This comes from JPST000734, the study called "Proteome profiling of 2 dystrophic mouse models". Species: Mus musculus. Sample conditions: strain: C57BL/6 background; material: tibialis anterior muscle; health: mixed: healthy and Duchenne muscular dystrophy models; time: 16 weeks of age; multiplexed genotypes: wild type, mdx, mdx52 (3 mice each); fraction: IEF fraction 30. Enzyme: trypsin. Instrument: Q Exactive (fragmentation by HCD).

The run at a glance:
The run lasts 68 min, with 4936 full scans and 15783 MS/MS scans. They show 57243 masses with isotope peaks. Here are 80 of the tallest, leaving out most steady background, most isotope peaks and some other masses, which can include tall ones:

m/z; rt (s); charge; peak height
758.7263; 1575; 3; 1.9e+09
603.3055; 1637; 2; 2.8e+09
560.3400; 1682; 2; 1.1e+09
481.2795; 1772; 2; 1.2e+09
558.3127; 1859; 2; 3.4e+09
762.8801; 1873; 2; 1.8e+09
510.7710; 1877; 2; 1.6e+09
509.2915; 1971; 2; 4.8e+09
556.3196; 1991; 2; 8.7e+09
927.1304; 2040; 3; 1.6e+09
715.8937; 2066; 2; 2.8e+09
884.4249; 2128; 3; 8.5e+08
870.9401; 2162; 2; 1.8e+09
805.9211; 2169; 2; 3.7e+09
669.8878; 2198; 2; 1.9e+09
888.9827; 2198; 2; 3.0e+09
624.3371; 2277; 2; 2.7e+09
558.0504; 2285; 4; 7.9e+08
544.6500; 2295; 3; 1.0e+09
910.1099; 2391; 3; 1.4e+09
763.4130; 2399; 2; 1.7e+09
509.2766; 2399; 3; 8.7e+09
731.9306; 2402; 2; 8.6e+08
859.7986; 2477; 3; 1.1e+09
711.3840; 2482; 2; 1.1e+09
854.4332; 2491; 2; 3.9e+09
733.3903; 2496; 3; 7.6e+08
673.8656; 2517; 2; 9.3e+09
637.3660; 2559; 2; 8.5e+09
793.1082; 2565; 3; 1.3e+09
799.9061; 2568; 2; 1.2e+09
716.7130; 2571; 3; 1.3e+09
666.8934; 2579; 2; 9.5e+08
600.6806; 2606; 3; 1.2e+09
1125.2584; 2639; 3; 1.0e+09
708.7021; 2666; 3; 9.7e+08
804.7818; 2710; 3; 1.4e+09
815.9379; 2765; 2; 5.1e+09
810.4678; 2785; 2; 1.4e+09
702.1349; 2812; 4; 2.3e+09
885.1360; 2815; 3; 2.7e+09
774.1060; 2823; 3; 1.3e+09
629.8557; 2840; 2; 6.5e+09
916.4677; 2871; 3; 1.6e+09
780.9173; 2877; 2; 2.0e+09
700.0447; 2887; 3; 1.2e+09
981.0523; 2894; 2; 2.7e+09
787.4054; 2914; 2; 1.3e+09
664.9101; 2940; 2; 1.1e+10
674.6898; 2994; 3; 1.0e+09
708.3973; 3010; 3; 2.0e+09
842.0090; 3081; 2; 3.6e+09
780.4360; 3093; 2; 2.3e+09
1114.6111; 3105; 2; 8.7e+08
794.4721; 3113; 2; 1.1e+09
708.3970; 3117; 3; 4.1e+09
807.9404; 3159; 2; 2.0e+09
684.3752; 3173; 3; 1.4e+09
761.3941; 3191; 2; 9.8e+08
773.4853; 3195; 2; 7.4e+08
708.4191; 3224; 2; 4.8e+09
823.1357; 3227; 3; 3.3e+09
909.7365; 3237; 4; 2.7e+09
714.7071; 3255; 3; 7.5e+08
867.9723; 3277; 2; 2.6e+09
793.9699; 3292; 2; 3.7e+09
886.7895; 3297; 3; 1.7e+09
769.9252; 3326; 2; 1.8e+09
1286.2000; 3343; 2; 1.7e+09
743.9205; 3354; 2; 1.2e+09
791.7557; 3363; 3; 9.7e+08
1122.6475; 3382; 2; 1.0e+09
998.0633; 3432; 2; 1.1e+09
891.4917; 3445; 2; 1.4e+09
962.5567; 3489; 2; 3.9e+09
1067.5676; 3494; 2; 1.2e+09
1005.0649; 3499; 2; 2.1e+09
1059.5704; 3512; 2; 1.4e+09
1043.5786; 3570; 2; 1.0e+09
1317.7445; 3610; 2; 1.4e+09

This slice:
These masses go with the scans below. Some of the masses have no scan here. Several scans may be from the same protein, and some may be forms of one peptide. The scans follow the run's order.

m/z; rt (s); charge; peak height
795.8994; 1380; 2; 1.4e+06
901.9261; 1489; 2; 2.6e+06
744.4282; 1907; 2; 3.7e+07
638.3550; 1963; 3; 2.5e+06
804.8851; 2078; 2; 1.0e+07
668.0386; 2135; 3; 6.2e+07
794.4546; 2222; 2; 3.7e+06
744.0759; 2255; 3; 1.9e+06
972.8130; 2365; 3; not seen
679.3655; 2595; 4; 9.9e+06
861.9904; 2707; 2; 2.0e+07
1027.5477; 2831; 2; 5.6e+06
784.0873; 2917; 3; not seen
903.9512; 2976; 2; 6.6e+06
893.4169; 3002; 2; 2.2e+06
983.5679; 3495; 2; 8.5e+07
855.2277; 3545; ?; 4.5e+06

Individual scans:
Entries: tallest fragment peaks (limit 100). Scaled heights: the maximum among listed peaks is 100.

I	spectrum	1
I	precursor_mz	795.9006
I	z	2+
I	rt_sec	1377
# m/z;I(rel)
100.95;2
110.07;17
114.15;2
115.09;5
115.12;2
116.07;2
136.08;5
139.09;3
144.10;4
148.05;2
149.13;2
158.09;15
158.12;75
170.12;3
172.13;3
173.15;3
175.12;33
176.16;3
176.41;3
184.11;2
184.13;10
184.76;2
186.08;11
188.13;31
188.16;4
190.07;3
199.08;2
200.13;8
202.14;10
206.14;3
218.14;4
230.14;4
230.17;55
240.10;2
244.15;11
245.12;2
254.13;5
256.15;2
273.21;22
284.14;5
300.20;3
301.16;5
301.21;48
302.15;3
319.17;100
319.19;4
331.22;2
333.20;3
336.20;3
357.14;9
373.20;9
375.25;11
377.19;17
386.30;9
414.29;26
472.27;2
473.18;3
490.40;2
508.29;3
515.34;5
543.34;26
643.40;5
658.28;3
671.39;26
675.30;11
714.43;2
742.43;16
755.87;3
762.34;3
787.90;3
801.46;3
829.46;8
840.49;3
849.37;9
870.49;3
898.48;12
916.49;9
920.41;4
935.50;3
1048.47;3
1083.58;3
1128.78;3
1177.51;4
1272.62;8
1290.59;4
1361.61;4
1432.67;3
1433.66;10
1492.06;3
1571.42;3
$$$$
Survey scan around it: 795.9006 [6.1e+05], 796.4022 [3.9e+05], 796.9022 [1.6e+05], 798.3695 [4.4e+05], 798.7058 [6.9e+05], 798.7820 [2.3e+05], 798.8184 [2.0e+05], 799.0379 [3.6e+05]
Proposed sequence: (+229.16)-ALEQASSPSGN(+0.98)GSR - high, 99%
Protein: Three-prime repair exonuclease 1 (Trex1, Q91XB0)
Matched peaks: y3 at 319.17 | cleaved tag at 230.17 | b1 at 301.21 | y1 at 175.12 | b4 at 671.39 | b2 at 414.29 | b3 at 543.34 | a1 at 273.21 | b5 at 742.43 | y1-NH3 at 158.09 | b7-H2O at 898.48 | y7 at 675.30 | b7 at 916.49 | int. PSGN(+0.98) at 357.14 | y9 at 849.37 | a2 at 386.30 | b11 at 1272.62 | b6 at 829.46 | y3-H2O at 301.16 | a3 at 515.34 | a4 at 643.40 | y10 at 920.41 | y13 at 1290.59 | y12 at 1177.51 | y7-NH3 at 658.28 | y11 at 1048.47 | y8 at 762.34 | y3-NH3 at 302.15 | y2-NH3 at 245.12 | a5 at 714.43

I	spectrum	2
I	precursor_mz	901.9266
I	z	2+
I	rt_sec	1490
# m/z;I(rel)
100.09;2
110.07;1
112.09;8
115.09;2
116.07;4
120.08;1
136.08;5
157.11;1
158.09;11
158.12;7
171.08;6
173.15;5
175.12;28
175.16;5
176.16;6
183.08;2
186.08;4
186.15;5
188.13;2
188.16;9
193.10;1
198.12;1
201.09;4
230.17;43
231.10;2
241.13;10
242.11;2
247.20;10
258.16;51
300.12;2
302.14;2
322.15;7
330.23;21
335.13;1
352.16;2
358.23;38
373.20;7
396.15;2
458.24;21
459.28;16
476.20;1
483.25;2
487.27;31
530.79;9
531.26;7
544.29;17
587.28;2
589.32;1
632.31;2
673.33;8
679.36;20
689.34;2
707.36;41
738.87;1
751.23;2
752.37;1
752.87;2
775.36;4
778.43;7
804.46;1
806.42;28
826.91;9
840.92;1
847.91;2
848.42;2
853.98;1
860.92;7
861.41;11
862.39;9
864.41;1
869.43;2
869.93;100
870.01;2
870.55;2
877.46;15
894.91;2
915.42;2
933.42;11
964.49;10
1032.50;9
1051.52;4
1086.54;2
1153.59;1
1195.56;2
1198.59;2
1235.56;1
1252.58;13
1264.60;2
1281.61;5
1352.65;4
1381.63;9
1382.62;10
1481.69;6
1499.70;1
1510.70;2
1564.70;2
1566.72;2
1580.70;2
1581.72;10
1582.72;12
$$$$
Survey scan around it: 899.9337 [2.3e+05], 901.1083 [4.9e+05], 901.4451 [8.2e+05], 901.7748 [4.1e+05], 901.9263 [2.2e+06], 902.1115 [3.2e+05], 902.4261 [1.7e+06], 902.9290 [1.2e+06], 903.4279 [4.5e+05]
Proposed sequence: (+229.16)-QEGYVASSTEAEM(+15.99)R - high, 99%
Protein: Titin (Ttn, A2ASS6)
Matched peaks: precursor-CH4SO²⁺ at 869.93 | y2-CH4SO at 258.16 | cleaved tag at 230.17 | b4 at 707.36 | b1 at 358.23 | b2 at 487.27 | b5 at 806.42 | y1 at 175.12 | y4-CH4SO at 458.24 | a1 at 330.23 | a4 at 679.36 | b3 at 544.29 | a2 at 459.28 | b6 at 877.46 | y12-CH4SO at 1252.58 | y1-NH3 at 158.09 | y9-CH4SO at 933.42 | b7 at 964.49 | y13-CH4SO 13C at 1382.62 | y10-CH4SO at 1032.50 | y8-CH4SO at 862.39 | y13-CH4SO at 1381.63 | imm(R-NH3) at 112.09 | a5 at 778.43 | y2 at 322.15 | b12 at 1481.69 | b10 at 1281.61 | imm(Y) at 136.08 | y7-CH4SO at 775.36 | b11 at 1352.65 | b8 at 1051.52 | y11-CH4SO at 1195.56 | int. TEA at 302.14 | y5-CH4SO at 587.28 | b10-NH3 at 1264.60 | b4-H2O at 689.34 | y1-H2O at 157.11

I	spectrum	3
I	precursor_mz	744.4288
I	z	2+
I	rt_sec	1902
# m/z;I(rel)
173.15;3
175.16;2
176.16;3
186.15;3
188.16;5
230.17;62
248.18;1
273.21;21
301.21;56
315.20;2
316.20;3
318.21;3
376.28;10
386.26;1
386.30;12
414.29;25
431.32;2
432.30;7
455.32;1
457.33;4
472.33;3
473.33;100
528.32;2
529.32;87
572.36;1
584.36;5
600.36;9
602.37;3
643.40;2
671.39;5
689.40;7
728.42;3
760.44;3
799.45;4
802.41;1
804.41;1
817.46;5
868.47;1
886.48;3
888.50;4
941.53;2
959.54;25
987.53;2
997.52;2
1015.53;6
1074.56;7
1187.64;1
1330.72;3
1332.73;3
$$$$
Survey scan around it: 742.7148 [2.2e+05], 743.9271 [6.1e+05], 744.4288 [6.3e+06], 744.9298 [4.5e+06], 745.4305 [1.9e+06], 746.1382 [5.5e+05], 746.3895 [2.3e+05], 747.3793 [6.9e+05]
Proposed sequence: (+229.16)-AIN(+0.98)AAGASEPK(+229.16) - high, 99%
Protein: Myosin-binding protein C, slow-type (Mybpc1, Q6P6L5)
Matched peaks: y2 at 473.33 | b3 at 529.32 | cleaved tag at 230.17 | b1 at 301.21 | y8 at 959.54 | b2 at 414.29 | a1 at 273.21 | a2 at 386.30 | y1 at 376.28 | b4 at 600.36 | y9 at 1074.56 | y4 at 689.40 | b9 at 1015.53 | b5 at 671.39 | y6 at 817.46 | y3-H2O at 584.36 | b7 at 799.45 | y7 at 888.50 | y3 at 602.37 | b6 at 728.42 | b8 at 886.48 | y5 at 760.44 | y8-H2O at 941.53 | b9-H2O at 997.52 | a5 at 643.40 | a9 at 987.53 | y10 at 1187.64 | b8-H2O at 868.47 | a4 at 572.36 | y2-H2O at 455.32

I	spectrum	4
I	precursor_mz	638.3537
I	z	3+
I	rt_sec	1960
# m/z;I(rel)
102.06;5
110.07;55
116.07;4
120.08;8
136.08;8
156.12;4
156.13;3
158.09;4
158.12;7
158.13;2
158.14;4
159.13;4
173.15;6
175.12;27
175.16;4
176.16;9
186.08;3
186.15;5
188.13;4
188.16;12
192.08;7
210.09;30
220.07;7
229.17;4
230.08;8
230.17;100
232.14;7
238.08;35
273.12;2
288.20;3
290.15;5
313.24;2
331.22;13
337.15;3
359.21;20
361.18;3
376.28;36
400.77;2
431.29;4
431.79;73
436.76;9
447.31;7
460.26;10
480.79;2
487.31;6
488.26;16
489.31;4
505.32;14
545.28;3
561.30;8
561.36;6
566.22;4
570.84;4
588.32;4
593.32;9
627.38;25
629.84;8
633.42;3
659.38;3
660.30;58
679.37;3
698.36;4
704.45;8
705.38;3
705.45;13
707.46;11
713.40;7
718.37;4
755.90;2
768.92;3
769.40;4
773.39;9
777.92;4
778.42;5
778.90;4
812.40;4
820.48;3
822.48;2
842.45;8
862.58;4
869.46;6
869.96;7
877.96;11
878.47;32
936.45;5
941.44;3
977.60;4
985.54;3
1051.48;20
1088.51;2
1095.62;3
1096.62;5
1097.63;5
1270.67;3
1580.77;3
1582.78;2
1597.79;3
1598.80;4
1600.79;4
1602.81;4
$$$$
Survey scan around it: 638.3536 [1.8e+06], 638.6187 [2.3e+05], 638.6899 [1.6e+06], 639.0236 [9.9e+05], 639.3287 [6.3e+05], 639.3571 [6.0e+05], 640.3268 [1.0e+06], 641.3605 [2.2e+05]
Proposed sequence: (+229.16)-EEGDLYDK(+229.16)EK(+229.16) - high, 99%
Protein: Titin (Ttn, A2ASS6)
Matched peaks: cleaved tag at 230.17 | y3²⁺ at 431.79 | b4 at 660.30 | y1 at 376.28 | y6²⁺ at 627.38 | b1 at 359.21 | b7 at 1051.48 | b2 at 488.26 | y2 at 505.32 | a1 at 331.22 | a2 at 460.26 | b5 at 773.39 | imm(Y) at 136.08 | y8²⁺ at 713.40 | y2-H2O at 487.31 | imm(E) at 102.06 | b6 at 936.45 | y9²⁺ 13C at 778.42 | y9²⁺ at 777.92 | y4 at 977.60 | y3 at 862.58 | y5²⁺ at 570.84 | y4²⁺ at 489.31 | b9²⁺ at 769.40 | y9-H2O²⁺ at 768.92 | b3 at 545.28 | y4-NH3²⁺ at 480.79

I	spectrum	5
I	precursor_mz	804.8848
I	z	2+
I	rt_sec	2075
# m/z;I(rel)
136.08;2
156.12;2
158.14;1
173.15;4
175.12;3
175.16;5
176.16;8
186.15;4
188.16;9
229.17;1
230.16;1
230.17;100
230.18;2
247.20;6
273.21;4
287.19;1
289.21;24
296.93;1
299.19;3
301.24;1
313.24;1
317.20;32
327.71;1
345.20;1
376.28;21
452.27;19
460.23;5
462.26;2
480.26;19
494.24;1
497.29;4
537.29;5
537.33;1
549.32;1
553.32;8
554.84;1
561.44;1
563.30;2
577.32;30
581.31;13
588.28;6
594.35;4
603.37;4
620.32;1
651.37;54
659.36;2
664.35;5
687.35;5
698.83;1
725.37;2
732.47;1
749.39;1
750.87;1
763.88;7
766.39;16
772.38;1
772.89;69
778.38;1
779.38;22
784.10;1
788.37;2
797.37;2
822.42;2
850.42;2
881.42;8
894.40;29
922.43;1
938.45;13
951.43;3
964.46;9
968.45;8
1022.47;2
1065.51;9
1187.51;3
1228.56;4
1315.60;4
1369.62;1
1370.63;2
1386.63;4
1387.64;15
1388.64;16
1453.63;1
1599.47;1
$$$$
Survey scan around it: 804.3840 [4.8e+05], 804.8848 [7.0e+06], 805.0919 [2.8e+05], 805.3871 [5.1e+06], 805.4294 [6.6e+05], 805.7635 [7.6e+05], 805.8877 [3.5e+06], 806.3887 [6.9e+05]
Proposed sequence: (+229.16)-SYTM(+15.99)DDGW(+31.99)K(+229.16) - fairly high, 90%
Protein: LIM domain only 7 (Lmo7, A0AAQ4VMW3)
Matched peaks: cleaved tag at 230.17 | precursor-CH4SO²⁺ at 772.89 | y3 at 651.37 | b1 at 317.20 | y2-NH3 at 577.32 | b6-CH4SO at 894.40 | a1 at 289.21 | b5-CH4SO at 779.38 | y1 at 376.28 | b2 at 480.26 | a2 at 452.27 | y4 at 766.39 | b3 at 581.31 | y6-CH4SO at 964.46 | y7-CH4SO at 1065.51 | y5 at 881.42 | a3 at 553.32 | b4-CH4SO at 664.35 | y8-CH4SO at 1228.56 | y2 at 594.35 | b7-CH4SO at 951.43 | imm(Y) at 136.08 | b2-H2O at 462.26 | b3-H2O at 563.30

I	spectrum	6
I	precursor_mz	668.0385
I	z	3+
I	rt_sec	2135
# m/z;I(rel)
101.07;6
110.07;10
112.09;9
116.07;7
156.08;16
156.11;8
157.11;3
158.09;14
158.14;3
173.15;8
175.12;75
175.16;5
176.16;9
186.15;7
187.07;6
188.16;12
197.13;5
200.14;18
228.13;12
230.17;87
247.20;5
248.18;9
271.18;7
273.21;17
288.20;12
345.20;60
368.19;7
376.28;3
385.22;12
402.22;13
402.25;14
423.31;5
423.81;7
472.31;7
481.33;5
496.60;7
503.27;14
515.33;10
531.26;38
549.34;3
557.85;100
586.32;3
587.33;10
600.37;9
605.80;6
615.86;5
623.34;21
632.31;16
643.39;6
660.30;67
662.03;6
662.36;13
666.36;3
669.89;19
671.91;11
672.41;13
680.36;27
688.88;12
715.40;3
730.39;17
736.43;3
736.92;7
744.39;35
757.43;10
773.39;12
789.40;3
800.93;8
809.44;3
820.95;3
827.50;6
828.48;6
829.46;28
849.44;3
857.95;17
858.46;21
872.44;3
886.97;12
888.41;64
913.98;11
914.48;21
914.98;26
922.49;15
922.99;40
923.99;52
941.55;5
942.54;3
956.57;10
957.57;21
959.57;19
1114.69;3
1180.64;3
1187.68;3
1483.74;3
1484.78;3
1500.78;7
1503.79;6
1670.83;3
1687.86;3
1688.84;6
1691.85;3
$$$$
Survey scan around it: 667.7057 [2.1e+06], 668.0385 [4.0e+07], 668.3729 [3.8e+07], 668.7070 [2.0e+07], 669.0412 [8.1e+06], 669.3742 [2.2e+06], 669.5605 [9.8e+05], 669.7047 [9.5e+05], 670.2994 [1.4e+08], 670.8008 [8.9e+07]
Proposed sequence: (+229.16)-DGEEIDK(+229.16)NQINIR - high, 99%
Protein: Myosin-binding protein C, slow-type (Mybpc1, Q6P6L5)
Matched peaks: y7²⁺ at 557.85 | cleaved tag at 230.17 | y1 at 175.12 | b4 at 660.30 | b6 at 888.41 | b1 at 345.20 | b3 at 531.26 | b9²⁺ at 744.39 | y12²⁺ at 829.46 | b8²⁺ at 680.36 | b7²⁺ at 623.34 | b11²⁺ 13C at 858.46 | int. IN-CO at 200.14 | b11²⁺ at 857.95 | a4 at 632.31 | y1-NH3 at 158.09 | a3 at 503.27 | y3 at 402.25 | y9²⁺ 13C at 672.41 | precursor-NH3³⁺ at 662.36 | b2 at 402.22 | y3-NH3 at 385.22 | y2 at 288.20 | b5 at 773.39 | int. IN at 228.13 | y9²⁺ at 671.91 | y4 at 515.33 | y6 at 757.43 | int. DK(+229.16)N at 587.33 | int. K(+229.16)NQ at 600.37 | imm(R-NH3) at 112.09 | b10²⁺ at 800.93 | y2-NH3 at 271.18 | int. K(+229.16)N at 472.31 | precursor-H2O³⁺ at 662.03 | y5 at 643.39 | imm(Q) at 101.07 | int. GE at 187.07 | y12-NH3²⁺ at 820.95 | b11-NH3²⁺ at 849.44 | int. DK(+229.16)NQ at 715.40 | y1-H2O at 157.11 | y10²⁺ at 736.43 | y7-NH3²⁺ at 549.34 | y7 at 1114.69

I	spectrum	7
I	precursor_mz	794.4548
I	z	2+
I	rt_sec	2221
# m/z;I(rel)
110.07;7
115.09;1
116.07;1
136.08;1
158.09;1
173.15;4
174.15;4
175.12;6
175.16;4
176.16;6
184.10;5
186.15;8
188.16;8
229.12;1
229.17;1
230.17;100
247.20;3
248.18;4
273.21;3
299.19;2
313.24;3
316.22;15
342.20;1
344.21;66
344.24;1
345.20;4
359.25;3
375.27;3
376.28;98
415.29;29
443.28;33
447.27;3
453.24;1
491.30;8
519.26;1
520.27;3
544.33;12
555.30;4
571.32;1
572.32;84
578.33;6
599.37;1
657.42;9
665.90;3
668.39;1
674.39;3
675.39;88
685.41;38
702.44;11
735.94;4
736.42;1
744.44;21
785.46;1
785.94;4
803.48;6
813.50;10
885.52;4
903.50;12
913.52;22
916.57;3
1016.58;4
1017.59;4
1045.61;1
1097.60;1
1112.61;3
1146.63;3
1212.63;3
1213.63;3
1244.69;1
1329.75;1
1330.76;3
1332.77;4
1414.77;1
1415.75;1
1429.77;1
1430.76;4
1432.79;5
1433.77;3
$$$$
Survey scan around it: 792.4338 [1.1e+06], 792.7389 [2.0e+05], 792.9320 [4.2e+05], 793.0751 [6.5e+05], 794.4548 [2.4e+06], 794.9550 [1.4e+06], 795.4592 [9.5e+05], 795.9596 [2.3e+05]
Proposed sequence: (+229.16)-NVEIK(+100.02)PSDK(+229.16) - fairly high, 90%
Protein: Titin (Ttn, A2ASS6)
Matched peaks: cleaved tag at 230.17 | y1 at 376.28 | y4 at 675.39 | b3 at 572.32 | b1 at 344.21 | b4 at 685.41 | b2 at 443.28 | a2 at 415.29 | b5 at 913.52 | a1 at 316.22 | y5 at 903.50 | a3 at 544.33 | y2 at 491.30 | y3 at 578.33 | precursor-NH3²⁺ at 785.94 | a5 at 885.52 | y6 13C at 1017.59 | b3-NH3 at 555.30 | y6 at 1016.58 | b8 13C at 1213.63 | b8 at 1212.63 | y1-NH3 at 359.25 | int. IK(+100.02) at 342.20 | b4-NH3 at 668.39 | int. VE at 229.12 | y8 at 1244.69 | b7 at 1097.60

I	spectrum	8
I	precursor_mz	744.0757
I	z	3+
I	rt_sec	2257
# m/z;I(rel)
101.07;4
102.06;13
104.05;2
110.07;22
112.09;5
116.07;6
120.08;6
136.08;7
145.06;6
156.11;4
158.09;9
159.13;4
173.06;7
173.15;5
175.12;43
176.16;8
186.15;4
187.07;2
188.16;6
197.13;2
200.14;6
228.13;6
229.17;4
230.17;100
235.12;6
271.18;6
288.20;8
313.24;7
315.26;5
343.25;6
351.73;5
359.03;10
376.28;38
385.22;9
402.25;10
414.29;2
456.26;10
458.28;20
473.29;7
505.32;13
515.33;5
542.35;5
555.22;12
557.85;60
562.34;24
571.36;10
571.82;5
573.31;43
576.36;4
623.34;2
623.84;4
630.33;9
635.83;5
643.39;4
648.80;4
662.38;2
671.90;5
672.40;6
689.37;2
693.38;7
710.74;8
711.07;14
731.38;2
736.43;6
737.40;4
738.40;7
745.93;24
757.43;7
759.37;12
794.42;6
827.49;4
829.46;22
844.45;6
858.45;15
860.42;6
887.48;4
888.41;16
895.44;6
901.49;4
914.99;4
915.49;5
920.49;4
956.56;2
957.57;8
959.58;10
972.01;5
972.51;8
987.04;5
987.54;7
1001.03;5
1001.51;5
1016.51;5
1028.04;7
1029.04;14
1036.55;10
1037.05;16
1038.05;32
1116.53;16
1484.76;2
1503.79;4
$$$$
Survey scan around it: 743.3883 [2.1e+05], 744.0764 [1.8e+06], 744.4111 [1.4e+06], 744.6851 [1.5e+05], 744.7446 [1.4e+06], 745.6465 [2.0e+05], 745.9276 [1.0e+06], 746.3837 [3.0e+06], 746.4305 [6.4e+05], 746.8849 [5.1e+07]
Compared with scan 6, the neutral mass is about 228.11 Da heavier. The peaks in common include scan 6's y3, y4, y5, y6, y7²⁺, y9²⁺, y10²⁺ and y12²⁺. Shifted by that mass: that scan's b1 to 573.31 (b2 here), b2 to 630.33 (b3 here), b3 to 759.37 (b4 here), b4 to 888.41 (b5 here), b5 to 1001.51 (b6 here).
Proposed sequence: (+229.16)-K(+100.02)DGEEIDK(+229.16)NQINIR - fairly high, 90%
Protein: Myosin-binding protein C, slow-type (Mybpc1, Q6P6L5)
Matched peaks: cleaved tag at 230.17 | y7²⁺ at 557.85 | y1 at 175.12 | b2 at 573.31 | y12²⁺ at 829.46 | b1 at 458.28 | b7 at 1116.53 | b5 at 888.41 | b10²⁺ at 858.45 | imm(E) at 102.06 | b4 at 759.37 | y3 at 402.25 | y1-NH3 at 158.09 | b3 at 630.33 | y3-NH3 at 385.22 | y2 at 288.20 | b12²⁺ 13C at 972.51 | precursor-NH3³⁺ at 738.40 | y6 at 757.43 | y10²⁺ at 736.43 | y9²⁺ 13C at 672.40 | y2-NH3 at 271.18 | b9²⁺ at 794.42 | a5 at 860.42 | b12²⁺ at 972.01 | b11²⁺ 13C at 915.49 | y4 at 515.33 | b6 at 1001.51 | imm(R-NH3) at 112.09 | y9²⁺ at 671.90 | y5 at 643.39 | b8²⁺ at 737.40 | b11²⁺ at 914.99 | imm(Q) at 101.07 | a4 at 731.38

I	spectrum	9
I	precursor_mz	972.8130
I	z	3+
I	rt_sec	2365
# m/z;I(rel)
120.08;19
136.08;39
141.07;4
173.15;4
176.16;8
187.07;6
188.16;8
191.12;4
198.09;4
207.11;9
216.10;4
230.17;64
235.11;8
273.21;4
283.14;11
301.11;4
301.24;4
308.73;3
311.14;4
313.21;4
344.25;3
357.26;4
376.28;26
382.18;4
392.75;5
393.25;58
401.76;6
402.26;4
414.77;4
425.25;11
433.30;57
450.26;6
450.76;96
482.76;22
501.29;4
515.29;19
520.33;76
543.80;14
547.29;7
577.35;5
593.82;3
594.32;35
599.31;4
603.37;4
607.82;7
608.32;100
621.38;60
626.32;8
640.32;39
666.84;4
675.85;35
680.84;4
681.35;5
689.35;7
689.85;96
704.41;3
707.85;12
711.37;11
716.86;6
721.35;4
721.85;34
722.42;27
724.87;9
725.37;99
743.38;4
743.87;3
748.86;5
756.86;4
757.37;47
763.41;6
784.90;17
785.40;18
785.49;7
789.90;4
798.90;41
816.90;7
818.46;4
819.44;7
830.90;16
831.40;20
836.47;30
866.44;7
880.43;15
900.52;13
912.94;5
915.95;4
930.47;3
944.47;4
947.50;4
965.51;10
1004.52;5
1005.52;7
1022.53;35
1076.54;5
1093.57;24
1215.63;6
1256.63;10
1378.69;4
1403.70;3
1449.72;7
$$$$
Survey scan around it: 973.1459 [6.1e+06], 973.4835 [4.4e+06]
Proposed sequence: (+229.16)-M(+15.99)K(+229.16)DDEGEYAFYAGENTTSGK(+229.16) - high, 99%
Protein: Titin (Ttn, A2ASS6)
Matched peaks: y3 at 520.33 | cleaved tag at 230.17 | y4 at 621.38 | y2 at 433.30 | b9²⁺ at 757.37 | b7²⁺ at 640.32 | imm(Y) at 136.08 | y8 at 1022.53 | b8²⁺ at 721.85 | y6 at 836.47 | y5 at 722.42 | y1 at 376.28 | b5 at 1093.57 | b4²⁺ at 482.76 | b10²⁺ 13C at 831.40 | imm(F) at 120.08 | b10²⁺ at 830.90 | b4-CH4SO at 900.52 | b3²⁺ at 425.25 | y10 at 1256.63 | y7 at 965.51 | y6-NH3 at 819.44 | b9-CH4SO at 1449.72 | b5²⁺ at 547.29 | y8-NH3 at 1005.52 | b3-CH4SO at 785.49 | b7-CH4SO at 1215.63 | y8-H2O at 1004.52 | b5-NH3 at 1076.54 | b4-NH3 at 947.50 | b8-CH4SO at 1378.69 | int. GEN at 301.11 | int. YAF at 382.18 | y6-H2O at 818.46 | y4-H2O at 603.37 | y5-H2O at 704.41 | y11 at 1403.70

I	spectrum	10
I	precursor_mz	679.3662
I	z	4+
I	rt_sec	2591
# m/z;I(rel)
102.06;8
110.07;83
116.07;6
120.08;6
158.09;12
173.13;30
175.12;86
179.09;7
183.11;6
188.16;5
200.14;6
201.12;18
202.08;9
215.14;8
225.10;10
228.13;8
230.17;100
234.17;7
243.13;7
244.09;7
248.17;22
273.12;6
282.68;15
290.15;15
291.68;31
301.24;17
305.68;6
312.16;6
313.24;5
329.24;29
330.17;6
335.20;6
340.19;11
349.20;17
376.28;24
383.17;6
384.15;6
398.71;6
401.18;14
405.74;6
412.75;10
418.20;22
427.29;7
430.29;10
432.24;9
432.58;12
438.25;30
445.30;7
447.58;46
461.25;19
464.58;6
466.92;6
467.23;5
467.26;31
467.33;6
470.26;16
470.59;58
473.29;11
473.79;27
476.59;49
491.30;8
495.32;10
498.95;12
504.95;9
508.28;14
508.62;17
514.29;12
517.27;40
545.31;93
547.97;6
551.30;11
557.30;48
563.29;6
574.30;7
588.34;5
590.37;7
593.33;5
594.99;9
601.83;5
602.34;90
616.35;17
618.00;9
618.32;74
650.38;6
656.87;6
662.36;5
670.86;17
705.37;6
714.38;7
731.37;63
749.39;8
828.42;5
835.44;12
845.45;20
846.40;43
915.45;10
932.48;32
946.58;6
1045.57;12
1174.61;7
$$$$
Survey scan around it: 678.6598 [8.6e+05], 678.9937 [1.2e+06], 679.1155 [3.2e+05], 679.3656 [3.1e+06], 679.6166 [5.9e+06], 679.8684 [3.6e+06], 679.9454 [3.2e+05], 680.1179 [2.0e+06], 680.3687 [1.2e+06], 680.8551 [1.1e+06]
Proposed sequence: (+229.16)-VTDADN(+0.98)K(+229.16)HSLELSNLTVQDR - high, 99%
Protein: Titin (Ttn, A2ASS6)
Matched peaks: cleaved tag at 230.17 | b3 at 545.31 | b7²⁺ at 602.34 | y1 at 175.12 | imm(H) at 110.07 | y5 at 618.32 | b5 at 731.37 | b9³⁺ at 476.59 | b11³⁺ at 557.30 | b8³⁺ at 447.58 | b6 at 846.40 | y4 at 517.27 | y8 at 932.48 | int. SL-CO at 173.13 | b1 at 329.24 | y3 at 418.20 | y7 at 845.45 | int. SL at 201.12 | b8²⁺ at 670.86 | a1 at 301.24 | b4 at 616.35 | y2 at 290.15 | y3-NH3 at 401.18 | y9 at 1045.57 | y1-NH3 at 158.09 | b11²⁺ at 835.44 | b10³⁺ at 514.29 | int. N(+0.98)K(+229.16) at 473.29 | y8-NH3 at 915.45 | b2 at 430.29 | int. K(+229.16)H at 495.32 | int. HS at 225.10 | int. SN at 202.08 | b12³⁺ at 594.99 | int. NL at 228.13 | imm(E) at 102.06 | int. LT at 215.14 | y10 at 1174.61 | int. LE at 243.13 | int. N(+0.98)K(+229.16)-CO at 445.30 | b9²⁺ at 714.38 | int. QD at 244.09 | int. K(+229.16)H-CO at 467.33 | int. SLE-H2O at 312.16 | y2-NH3 at 273.12 | int. NL-CO at 200.14 | int. SLE at 330.17 | int. SL-H2O at 183.11 | b9-H2O²⁺ at 705.37 | b7-H2O²⁺ at 593.33 | y7-NH3 at 828.42 | int. HSLE at 467.23 | b8-NH3²⁺ at 662.36

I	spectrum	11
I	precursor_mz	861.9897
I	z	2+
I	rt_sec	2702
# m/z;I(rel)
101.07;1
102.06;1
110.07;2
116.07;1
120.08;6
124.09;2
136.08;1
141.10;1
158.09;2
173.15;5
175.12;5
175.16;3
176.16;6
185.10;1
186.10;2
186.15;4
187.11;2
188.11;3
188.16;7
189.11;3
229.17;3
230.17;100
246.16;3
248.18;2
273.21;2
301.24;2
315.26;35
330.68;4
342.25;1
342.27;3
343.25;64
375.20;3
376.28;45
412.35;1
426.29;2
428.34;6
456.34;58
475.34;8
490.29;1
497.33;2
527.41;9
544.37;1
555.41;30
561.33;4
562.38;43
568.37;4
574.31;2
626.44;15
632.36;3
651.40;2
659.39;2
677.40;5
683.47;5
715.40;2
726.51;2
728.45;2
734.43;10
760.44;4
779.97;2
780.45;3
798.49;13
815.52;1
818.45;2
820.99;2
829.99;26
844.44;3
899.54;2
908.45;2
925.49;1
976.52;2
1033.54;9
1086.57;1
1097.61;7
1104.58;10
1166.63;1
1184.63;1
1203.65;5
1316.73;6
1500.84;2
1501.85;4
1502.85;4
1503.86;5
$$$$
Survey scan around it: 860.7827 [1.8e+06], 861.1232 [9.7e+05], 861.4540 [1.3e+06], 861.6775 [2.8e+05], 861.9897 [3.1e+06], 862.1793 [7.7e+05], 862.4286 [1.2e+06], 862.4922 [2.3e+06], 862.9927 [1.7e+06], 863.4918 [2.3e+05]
Proposed sequence: (+229.16)-ILVAGDTM(+15.99)DSVK(+229.16) - high, 99%
Protein: AP-2 complex subunit alpha-2 (Ap2a2, P17427)
Matched peaks: cleaved tag at 230.17 | b1 at 343.25 | b2 at 456.34 | y1 at 376.28 | y3 at 562.38 | a1 at 315.26 | b3 at 555.41 | precursor-CH4SO²⁺ at 829.99 | b4 at 626.44 | b6 at 798.49 | y9-CH4SO at 1104.58 | y8-CH4SO at 1033.54 | a3 at 527.41 | y2 at 475.34 | b9-CH4SO at 1097.61 | a2 at 428.34 | y11-CH4SO at 1316.73 | y10-CH4SO at 1203.65 | b5 at 683.47 | y4 at 677.40 | y5-CH4SO at 760.44 | y7-CH4SO at 976.52 | b7 at 899.54 | int. SV at 187.11 | y4-H2O at 659.39 | y6 at 925.49 | y3-H2O at 544.37

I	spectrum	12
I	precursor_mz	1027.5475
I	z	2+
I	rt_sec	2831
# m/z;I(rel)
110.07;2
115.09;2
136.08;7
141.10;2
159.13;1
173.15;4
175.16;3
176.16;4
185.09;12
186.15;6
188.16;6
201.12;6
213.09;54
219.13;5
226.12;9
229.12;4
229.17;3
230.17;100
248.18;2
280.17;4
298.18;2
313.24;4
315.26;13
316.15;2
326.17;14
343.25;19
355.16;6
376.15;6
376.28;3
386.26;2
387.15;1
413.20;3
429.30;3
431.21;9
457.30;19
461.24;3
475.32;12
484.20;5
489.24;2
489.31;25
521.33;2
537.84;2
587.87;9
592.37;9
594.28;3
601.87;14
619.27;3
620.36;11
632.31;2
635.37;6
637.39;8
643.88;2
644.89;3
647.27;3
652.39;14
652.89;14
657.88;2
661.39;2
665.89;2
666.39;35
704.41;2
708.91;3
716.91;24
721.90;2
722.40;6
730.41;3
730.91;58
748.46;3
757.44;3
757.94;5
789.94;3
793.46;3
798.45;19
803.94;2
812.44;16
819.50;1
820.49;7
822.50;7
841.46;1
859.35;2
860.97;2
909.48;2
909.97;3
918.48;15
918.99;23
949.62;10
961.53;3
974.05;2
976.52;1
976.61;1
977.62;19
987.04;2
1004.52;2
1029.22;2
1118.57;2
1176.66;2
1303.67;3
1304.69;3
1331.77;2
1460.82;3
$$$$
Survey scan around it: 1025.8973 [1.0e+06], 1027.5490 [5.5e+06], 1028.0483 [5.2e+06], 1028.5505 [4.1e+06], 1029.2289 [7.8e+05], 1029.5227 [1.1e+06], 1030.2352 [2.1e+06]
Proposed sequence: (+229.16)-LNYK(+229.16)PQEEYPDLS - high, 99%
Protein: Creatine kinase M-type (Ckm, P07310)
Matched peaks: cleaved tag at 230.17 | b8²⁺ at 730.91 | b7²⁺ at 666.39 | b11²⁺ 13C at 918.99 | b2 at 457.30 | b4 at 977.62 | b1 at 343.25 | b9²⁺ at 812.44 | b11²⁺ at 918.48 | int. PDL at 326.17 | b6²⁺ at 601.87 | a1 at 315.26 | b3 at 620.36 | a4 at 949.62 | y4 at 431.21 | a3 at 592.37 | imm(Y) at 136.08 | b8-NH3²⁺ at 722.40 | int. NYK(+229.16) at 635.37 | int. YPD at 376.15 | y2-H2O at 201.12 | int. PQE at 355.16 | int. PQEE at 484.20 | y2 at 219.13 | a2 at 429.30 | b8 at 1460.82 | y4-H2O at 413.20 | b11-NH3²⁺ at 909.97 | int. PQEEY at 647.27 | y5 at 594.28 | b11-H2O²⁺ at 909.48 | b8-H2O²⁺ at 721.90 | b10²⁺ at 860.97 | b7 at 1331.77 | b7-NH3²⁺ at 657.88 | y3-H2O at 316.15 | int. YPDL at 489.24 | int. QEE at 387.15

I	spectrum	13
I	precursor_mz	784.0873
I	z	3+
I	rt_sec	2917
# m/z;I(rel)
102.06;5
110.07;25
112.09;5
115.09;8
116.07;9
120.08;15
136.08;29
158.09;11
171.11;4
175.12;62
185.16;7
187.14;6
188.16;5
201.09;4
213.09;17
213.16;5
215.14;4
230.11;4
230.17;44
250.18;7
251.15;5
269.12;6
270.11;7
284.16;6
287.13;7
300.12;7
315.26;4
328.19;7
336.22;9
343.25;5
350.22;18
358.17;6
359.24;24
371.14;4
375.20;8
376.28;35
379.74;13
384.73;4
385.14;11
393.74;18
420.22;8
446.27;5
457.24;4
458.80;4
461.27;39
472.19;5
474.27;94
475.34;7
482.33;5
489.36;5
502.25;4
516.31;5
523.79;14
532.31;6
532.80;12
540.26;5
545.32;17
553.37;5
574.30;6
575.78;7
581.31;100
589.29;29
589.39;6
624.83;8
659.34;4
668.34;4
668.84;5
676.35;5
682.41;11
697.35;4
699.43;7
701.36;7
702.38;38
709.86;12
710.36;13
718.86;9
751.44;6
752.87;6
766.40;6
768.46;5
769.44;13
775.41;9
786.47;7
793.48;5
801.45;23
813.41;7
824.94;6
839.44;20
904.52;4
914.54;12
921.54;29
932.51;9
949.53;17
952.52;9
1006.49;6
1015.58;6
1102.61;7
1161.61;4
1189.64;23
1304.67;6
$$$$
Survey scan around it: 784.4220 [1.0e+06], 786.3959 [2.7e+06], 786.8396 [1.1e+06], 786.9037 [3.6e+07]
Proposed sequence: (+229.16)-IRAESYPDSSTLVIDVAER - high, 99%
Protein: Myosin-binding protein C, slow-type (Mybpc1, Q6P6L5)
Matched peaks: b8²⁺ at 581.31 | y4 at 474.27 | y1 at 175.12 | cleaved tag at 230.17 | y6 at 702.38 | imm(Y) at 136.08 | a6 at 921.54 | y5 at 589.29 | y11 at 1189.64 | y7 at 801.45 | b5²⁺ at 393.74 | b4²⁺ at 350.22 | int. PD at 213.09 | b6 at 949.53 | b7²⁺ at 523.79 | b5-NH3 at 769.44 | b11-H2O²⁺ 13C at 710.36 | y8 at 914.54 | b11-H2O²⁺ at 709.86 | y1-NH3 at 158.09 | b4-NH3 at 682.41 | b11²⁺ at 718.86 | b6-NH3 at 932.51 | b12²⁺ at 775.41 | y3 at 375.20 | b9²⁺ at 624.83 | int. LV-CO at 185.16 | y13²⁺ at 701.36 | int. VID at 328.19 | int. PDS at 300.12 | b2²⁺ at 250.18 | b4 at 699.43 | y10 at 1102.61 | y2-NH3 at 287.13 | b5 at 786.47 | b12-H2O²⁺ at 766.40 | int. TL-CO at 187.14 | y3-NH3 at 358.17 | y9 at 1015.58 | y12 at 1304.67 | b13²⁺ at 824.94 | imm(E) at 102.06 | b1 at 343.25 | imm(R-NH3) at 112.09 | int. LV at 213.16 | b5-H2O at 768.46 | b3-NH3 at 553.37 | b10²⁺ 13C at 668.84 | b2-NH3 at 482.33 | b10-H2O²⁺ at 659.34 | int. TL at 215.14 | b10²⁺ at 668.34 | a1 at 315.26 | int. AE at 201.09 | y4-NH3 at 457.24 | b5-H2O²⁺ at 384.73 | int. VA at 171.11 | b8 at 1161.61

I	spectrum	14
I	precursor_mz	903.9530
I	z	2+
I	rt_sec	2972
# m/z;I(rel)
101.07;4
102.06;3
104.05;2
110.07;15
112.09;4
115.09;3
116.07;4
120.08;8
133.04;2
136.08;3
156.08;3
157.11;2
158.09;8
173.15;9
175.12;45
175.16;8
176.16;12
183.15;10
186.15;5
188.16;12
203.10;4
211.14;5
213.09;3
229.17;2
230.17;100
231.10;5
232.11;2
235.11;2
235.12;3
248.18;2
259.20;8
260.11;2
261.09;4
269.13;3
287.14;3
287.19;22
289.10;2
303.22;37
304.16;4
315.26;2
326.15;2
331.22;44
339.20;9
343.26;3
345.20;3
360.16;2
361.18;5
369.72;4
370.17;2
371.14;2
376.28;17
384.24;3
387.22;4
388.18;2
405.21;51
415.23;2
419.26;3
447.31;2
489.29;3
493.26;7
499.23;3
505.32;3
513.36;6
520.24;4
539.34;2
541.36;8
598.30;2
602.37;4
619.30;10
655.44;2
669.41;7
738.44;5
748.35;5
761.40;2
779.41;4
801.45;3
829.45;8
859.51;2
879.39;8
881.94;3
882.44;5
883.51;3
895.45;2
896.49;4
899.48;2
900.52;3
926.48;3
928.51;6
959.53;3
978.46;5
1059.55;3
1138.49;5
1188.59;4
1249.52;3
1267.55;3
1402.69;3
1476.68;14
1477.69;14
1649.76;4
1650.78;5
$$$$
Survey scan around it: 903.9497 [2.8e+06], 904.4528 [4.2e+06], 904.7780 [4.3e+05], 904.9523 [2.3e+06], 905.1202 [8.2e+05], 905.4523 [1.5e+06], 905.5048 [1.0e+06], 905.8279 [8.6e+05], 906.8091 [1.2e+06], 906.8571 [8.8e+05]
Proposed sequence: (+229.16)-TPLQC(+57.02)VMEVDTER - high, 99%
Protein: ATP-binding cassette sub-family F member 2 (Abcf2, Q99LE6)
Matched peaks: cleaved tag at 230.17 | y3 at 405.21 | y1 at 175.12 | b1 at 331.22 | a1 at 303.22 | y12 13C at 1477.69 | y12 at 1476.68 | int. PL-CO at 183.15 | y5 at 619.30 | int. PLQ at 339.20 | b5 at 829.45 | b3 at 541.36 | y7 at 879.39 | y1-NH3 at 158.09 | b4 at 669.41 | b6 at 928.51 | a3 at 513.36 | int. PL at 211.14 | int. TE at 231.10 | y9 at 1138.49 | y8 at 978.46 | y6 at 748.35 | b8 at 1188.59 | imm(Q) at 101.07 | imm(R-NH3) at 112.09 | y4 at 520.24 | y2 at 304.16 | int. ME at 261.09 | int. TE-CO at 203.10 | y10-NH3 at 1249.52 | int. TE-H2O at 213.09 | b7 at 1059.55 | b10 at 1402.69 | a6 at 900.52 | imm(E) at 102.06 | a5 at 801.45 | y2-NH3 at 287.14 | int. PLQC(+57.02) at 499.23 | y3-NH3 at 388.18 | int. PLQC(+57.02)V at 598.30 | imm(M) at 104.05 | int. VME at 360.16 | y1-H2O at 157.11 | imm(C(cam)) at 133.04 | int. C(+57.02)V-CO at 232.11 | int. QC(+57.02) at 289.10 | int. C(+57.02)V at 260.11

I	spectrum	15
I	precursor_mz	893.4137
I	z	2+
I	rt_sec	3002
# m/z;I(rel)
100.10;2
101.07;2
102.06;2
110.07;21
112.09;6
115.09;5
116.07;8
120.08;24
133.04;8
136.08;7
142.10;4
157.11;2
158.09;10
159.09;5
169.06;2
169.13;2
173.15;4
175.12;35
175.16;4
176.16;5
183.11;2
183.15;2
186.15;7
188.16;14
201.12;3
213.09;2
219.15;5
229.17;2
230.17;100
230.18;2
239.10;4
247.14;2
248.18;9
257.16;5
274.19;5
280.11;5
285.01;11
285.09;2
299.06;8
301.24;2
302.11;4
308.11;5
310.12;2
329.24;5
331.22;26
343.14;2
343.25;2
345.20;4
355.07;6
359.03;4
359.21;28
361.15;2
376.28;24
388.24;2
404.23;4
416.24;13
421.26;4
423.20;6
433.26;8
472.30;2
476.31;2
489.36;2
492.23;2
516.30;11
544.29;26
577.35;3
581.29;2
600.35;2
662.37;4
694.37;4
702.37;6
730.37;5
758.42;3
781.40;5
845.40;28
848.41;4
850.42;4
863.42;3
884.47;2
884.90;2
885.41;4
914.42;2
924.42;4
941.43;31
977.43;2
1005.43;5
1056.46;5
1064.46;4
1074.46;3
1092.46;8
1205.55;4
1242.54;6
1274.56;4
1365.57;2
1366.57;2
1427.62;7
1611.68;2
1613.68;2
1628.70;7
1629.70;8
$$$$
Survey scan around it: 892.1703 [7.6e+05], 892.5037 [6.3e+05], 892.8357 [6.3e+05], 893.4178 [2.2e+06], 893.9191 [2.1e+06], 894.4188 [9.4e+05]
Proposed sequence: (+229.16)-EGQWDC(+57.02)SLC(+57.02)FVR - high, 99%
Protein: E3 SUMO-protein ligase RanBP2 (Ranbp2, Q9ERU9)
Matched peaks: cleaved tag at 230.17 | y1 at 175.12 | y7 at 941.43 | b1 at 359.21 | b5 at 845.40 | a1 at 331.22 | b3 at 544.29 | imm(F) at 120.08 | b2 at 416.24 | a3 at 516.30 | y1-NH3 at 158.09 | b7 at 1092.46 | imm(C(cam)) at 133.04 | y11 at 1427.62 | a4 at 702.37 | y9 at 1242.54 | imm(R-NH3) at 112.09 | int. FV-CO at 219.15 | imm(W) at 159.09 | y8 at 1056.46 | y2 at 274.19 | int. C(+57.02)F-CO at 280.11 | int. C(+57.02)F at 308.11 | b6 at 1005.43 | y2-NH3 at 257.16 | b4 at 730.37 | y6 at 781.40 | int. WD at 302.11 | y3-NH3 at 404.23 | b8 at 1205.55 | precursor-NH3²⁺ 13C at 885.41 | y5 at 694.37 | y3 at 421.26 | a7 at 1064.46 | b7-H2O at 1074.46 | int. SL at 201.12 | imm(E) at 102.06 | b9 13C at 1366.57 | y4 at 581.29 | imm(Q) at 101.07 | int. C(+57.02)SL-H2O at 343.14 | precursor-NH3²⁺ at 884.90 | b9 at 1365.57 | int. SL-H2O at 183.11 | int. C(+57.02)SL at 361.15 | int. FV at 247.14 | y1-H2O at 157.11 | a6 at 977.43 | a2 at 388.24

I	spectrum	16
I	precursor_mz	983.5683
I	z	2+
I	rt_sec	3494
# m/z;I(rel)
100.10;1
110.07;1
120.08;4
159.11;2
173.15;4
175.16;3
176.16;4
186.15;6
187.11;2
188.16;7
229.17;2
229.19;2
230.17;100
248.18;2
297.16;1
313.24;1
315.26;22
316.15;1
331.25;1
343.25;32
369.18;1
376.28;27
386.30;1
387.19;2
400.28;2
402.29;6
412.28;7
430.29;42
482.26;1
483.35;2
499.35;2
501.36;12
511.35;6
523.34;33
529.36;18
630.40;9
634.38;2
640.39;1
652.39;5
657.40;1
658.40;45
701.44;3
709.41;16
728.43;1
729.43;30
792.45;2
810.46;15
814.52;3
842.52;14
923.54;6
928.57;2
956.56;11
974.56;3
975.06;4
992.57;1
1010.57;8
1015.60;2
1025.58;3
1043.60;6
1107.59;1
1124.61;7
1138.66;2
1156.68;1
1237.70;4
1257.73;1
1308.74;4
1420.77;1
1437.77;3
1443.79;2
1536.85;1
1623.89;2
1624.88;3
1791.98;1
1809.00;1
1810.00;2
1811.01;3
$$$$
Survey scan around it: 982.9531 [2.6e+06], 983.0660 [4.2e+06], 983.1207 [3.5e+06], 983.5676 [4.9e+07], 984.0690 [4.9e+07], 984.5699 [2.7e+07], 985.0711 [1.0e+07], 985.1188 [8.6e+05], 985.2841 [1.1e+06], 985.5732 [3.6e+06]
Proposed sequence: (+229.16)-LSVEALNSLTGEFK(+229.16) - high, 99%
Protein: Creatine kinase M-type (Ckm, P07310)
Matched peaks: cleaved tag at 230.17 | b4 at 658.40 | b2 at 430.29 | y2 at 523.34 | b1 at 343.25 | b5 at 729.43 | y1 at 376.28 | a1 at 315.26 | b3 at 529.36 | y4 at 709.41 | y5 at 810.46 | b6 at 842.52 | a3 at 501.36 | b7 at 956.56 | a4 at 630.40 | y7 at 1010.57 | y8 at 1124.61 | b2-H2O at 412.28 | a2 at 402.29 | b8 at 1043.60 | b3-H2O at 511.35 | y6 at 923.54 | y3 at 652.39 | y9 at 1237.70 | precursor-NH3²⁺ at 975.06 | y10 at 1308.74 | imm(F) at 120.08 | a5 at 701.44 | b8-H2O at 1025.58 | y11 at 1437.77 | a6 at 814.52 | precursor-H2O²⁺ at 974.56 | y13 13C at 1624.88 | b9-H2O at 1138.66 | int. SVEA at 387.19 | b12 at 1443.79 | y5-H2O at 792.45 | y3-H2O at 634.38 | y13 at 1623.89 | int. SV at 187.11 | int. SV-CO at 159.11 | a7 at 928.57 | a8 at 1015.60 | y8-NH3 at 1107.59 | int. SVE at 316.15 | b10 at 1257.73 | b9 at 1156.68 | y7-H2O at 992.57 | y12 at 1536.85 | b4-H2O at 640.39

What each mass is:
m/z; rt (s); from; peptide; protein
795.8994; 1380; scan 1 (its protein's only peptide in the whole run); (+229.16)-ALEQASSPSGN(+0.98)GSR; Trex1 (rests on one peptide)
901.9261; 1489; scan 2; (+229.16)-QEGYVASSTEAEM(+15.99)R; Ttn
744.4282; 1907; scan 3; (+229.16)-AIN(+0.98)AAGASEPK(+229.16); Mybpc1
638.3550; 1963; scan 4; (+229.16)-EEGDLYDK(+229.16)EK(+229.16); Ttn
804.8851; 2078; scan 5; (+229.16)-SYTM(+15.99)DDGW(+31.99)K(+229.16); Lmo7
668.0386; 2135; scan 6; (+229.16)-DGEEIDK(+229.16)NQINIR; Mybpc1
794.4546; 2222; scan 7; (+229.16)-NVEIK(+100.02)PSDK(+229.16); Ttn
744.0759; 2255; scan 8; (+229.16)-K(+100.02)DGEEIDK(+229.16)NQINIR; Mybpc1
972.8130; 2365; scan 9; (+229.16)-M(+15.99)K(+229.16)DDEGEYAFYAGENTTSGK(+229.16); Ttn
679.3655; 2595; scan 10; (+229.16)-VTDADN(+0.98)K(+229.16)HSLELSNLTVQDR; Ttn
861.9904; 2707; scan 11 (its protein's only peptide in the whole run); (+229.16)-ILVAGDTM(+15.99)DSVK(+229.16); Ap2a2 (rests on one peptide)
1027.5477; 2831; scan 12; (+229.16)-LNYK(+229.16)PQEEYPDLS; Ckm
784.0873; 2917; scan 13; (+229.16)-IRAESYPDSSTLVIDVAER; Mybpc1
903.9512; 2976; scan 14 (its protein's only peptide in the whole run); (+229.16)-TPLQC(+57.02)VMEVDTER; Abcf2 (rests on one peptide)
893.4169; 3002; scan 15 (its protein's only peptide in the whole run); (+229.16)-EGQWDC(+57.02)SLC(+57.02)FVR; Ranbp2 (rests on one peptide)
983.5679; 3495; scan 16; (+229.16)-LSVEALNSLTGEFK(+229.16); Ckm
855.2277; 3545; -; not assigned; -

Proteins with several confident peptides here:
- Scans 2, 4, 7, 9 and 10: 5 peptides of Titin (Ttn, A2ASS6). These scans cover residues 346-359, 1696-1705, 2601-2620, 2837-2845 and 4487-4506 of its 35213 residues.
- Scans 3, 6, 8 and 13: 4 peptides of Myosin-binding protein C, slow-type (Mybpc1, Q6P6L5). These scans cover residues 574-592, 795-805 and 858-871 of its 1124 residues.
- Scans 12 and 16: 2 peptides of Creatine kinase M-type (Ckm, P07310). These scans cover residues 12-24 and 157-170 of its 381 residues.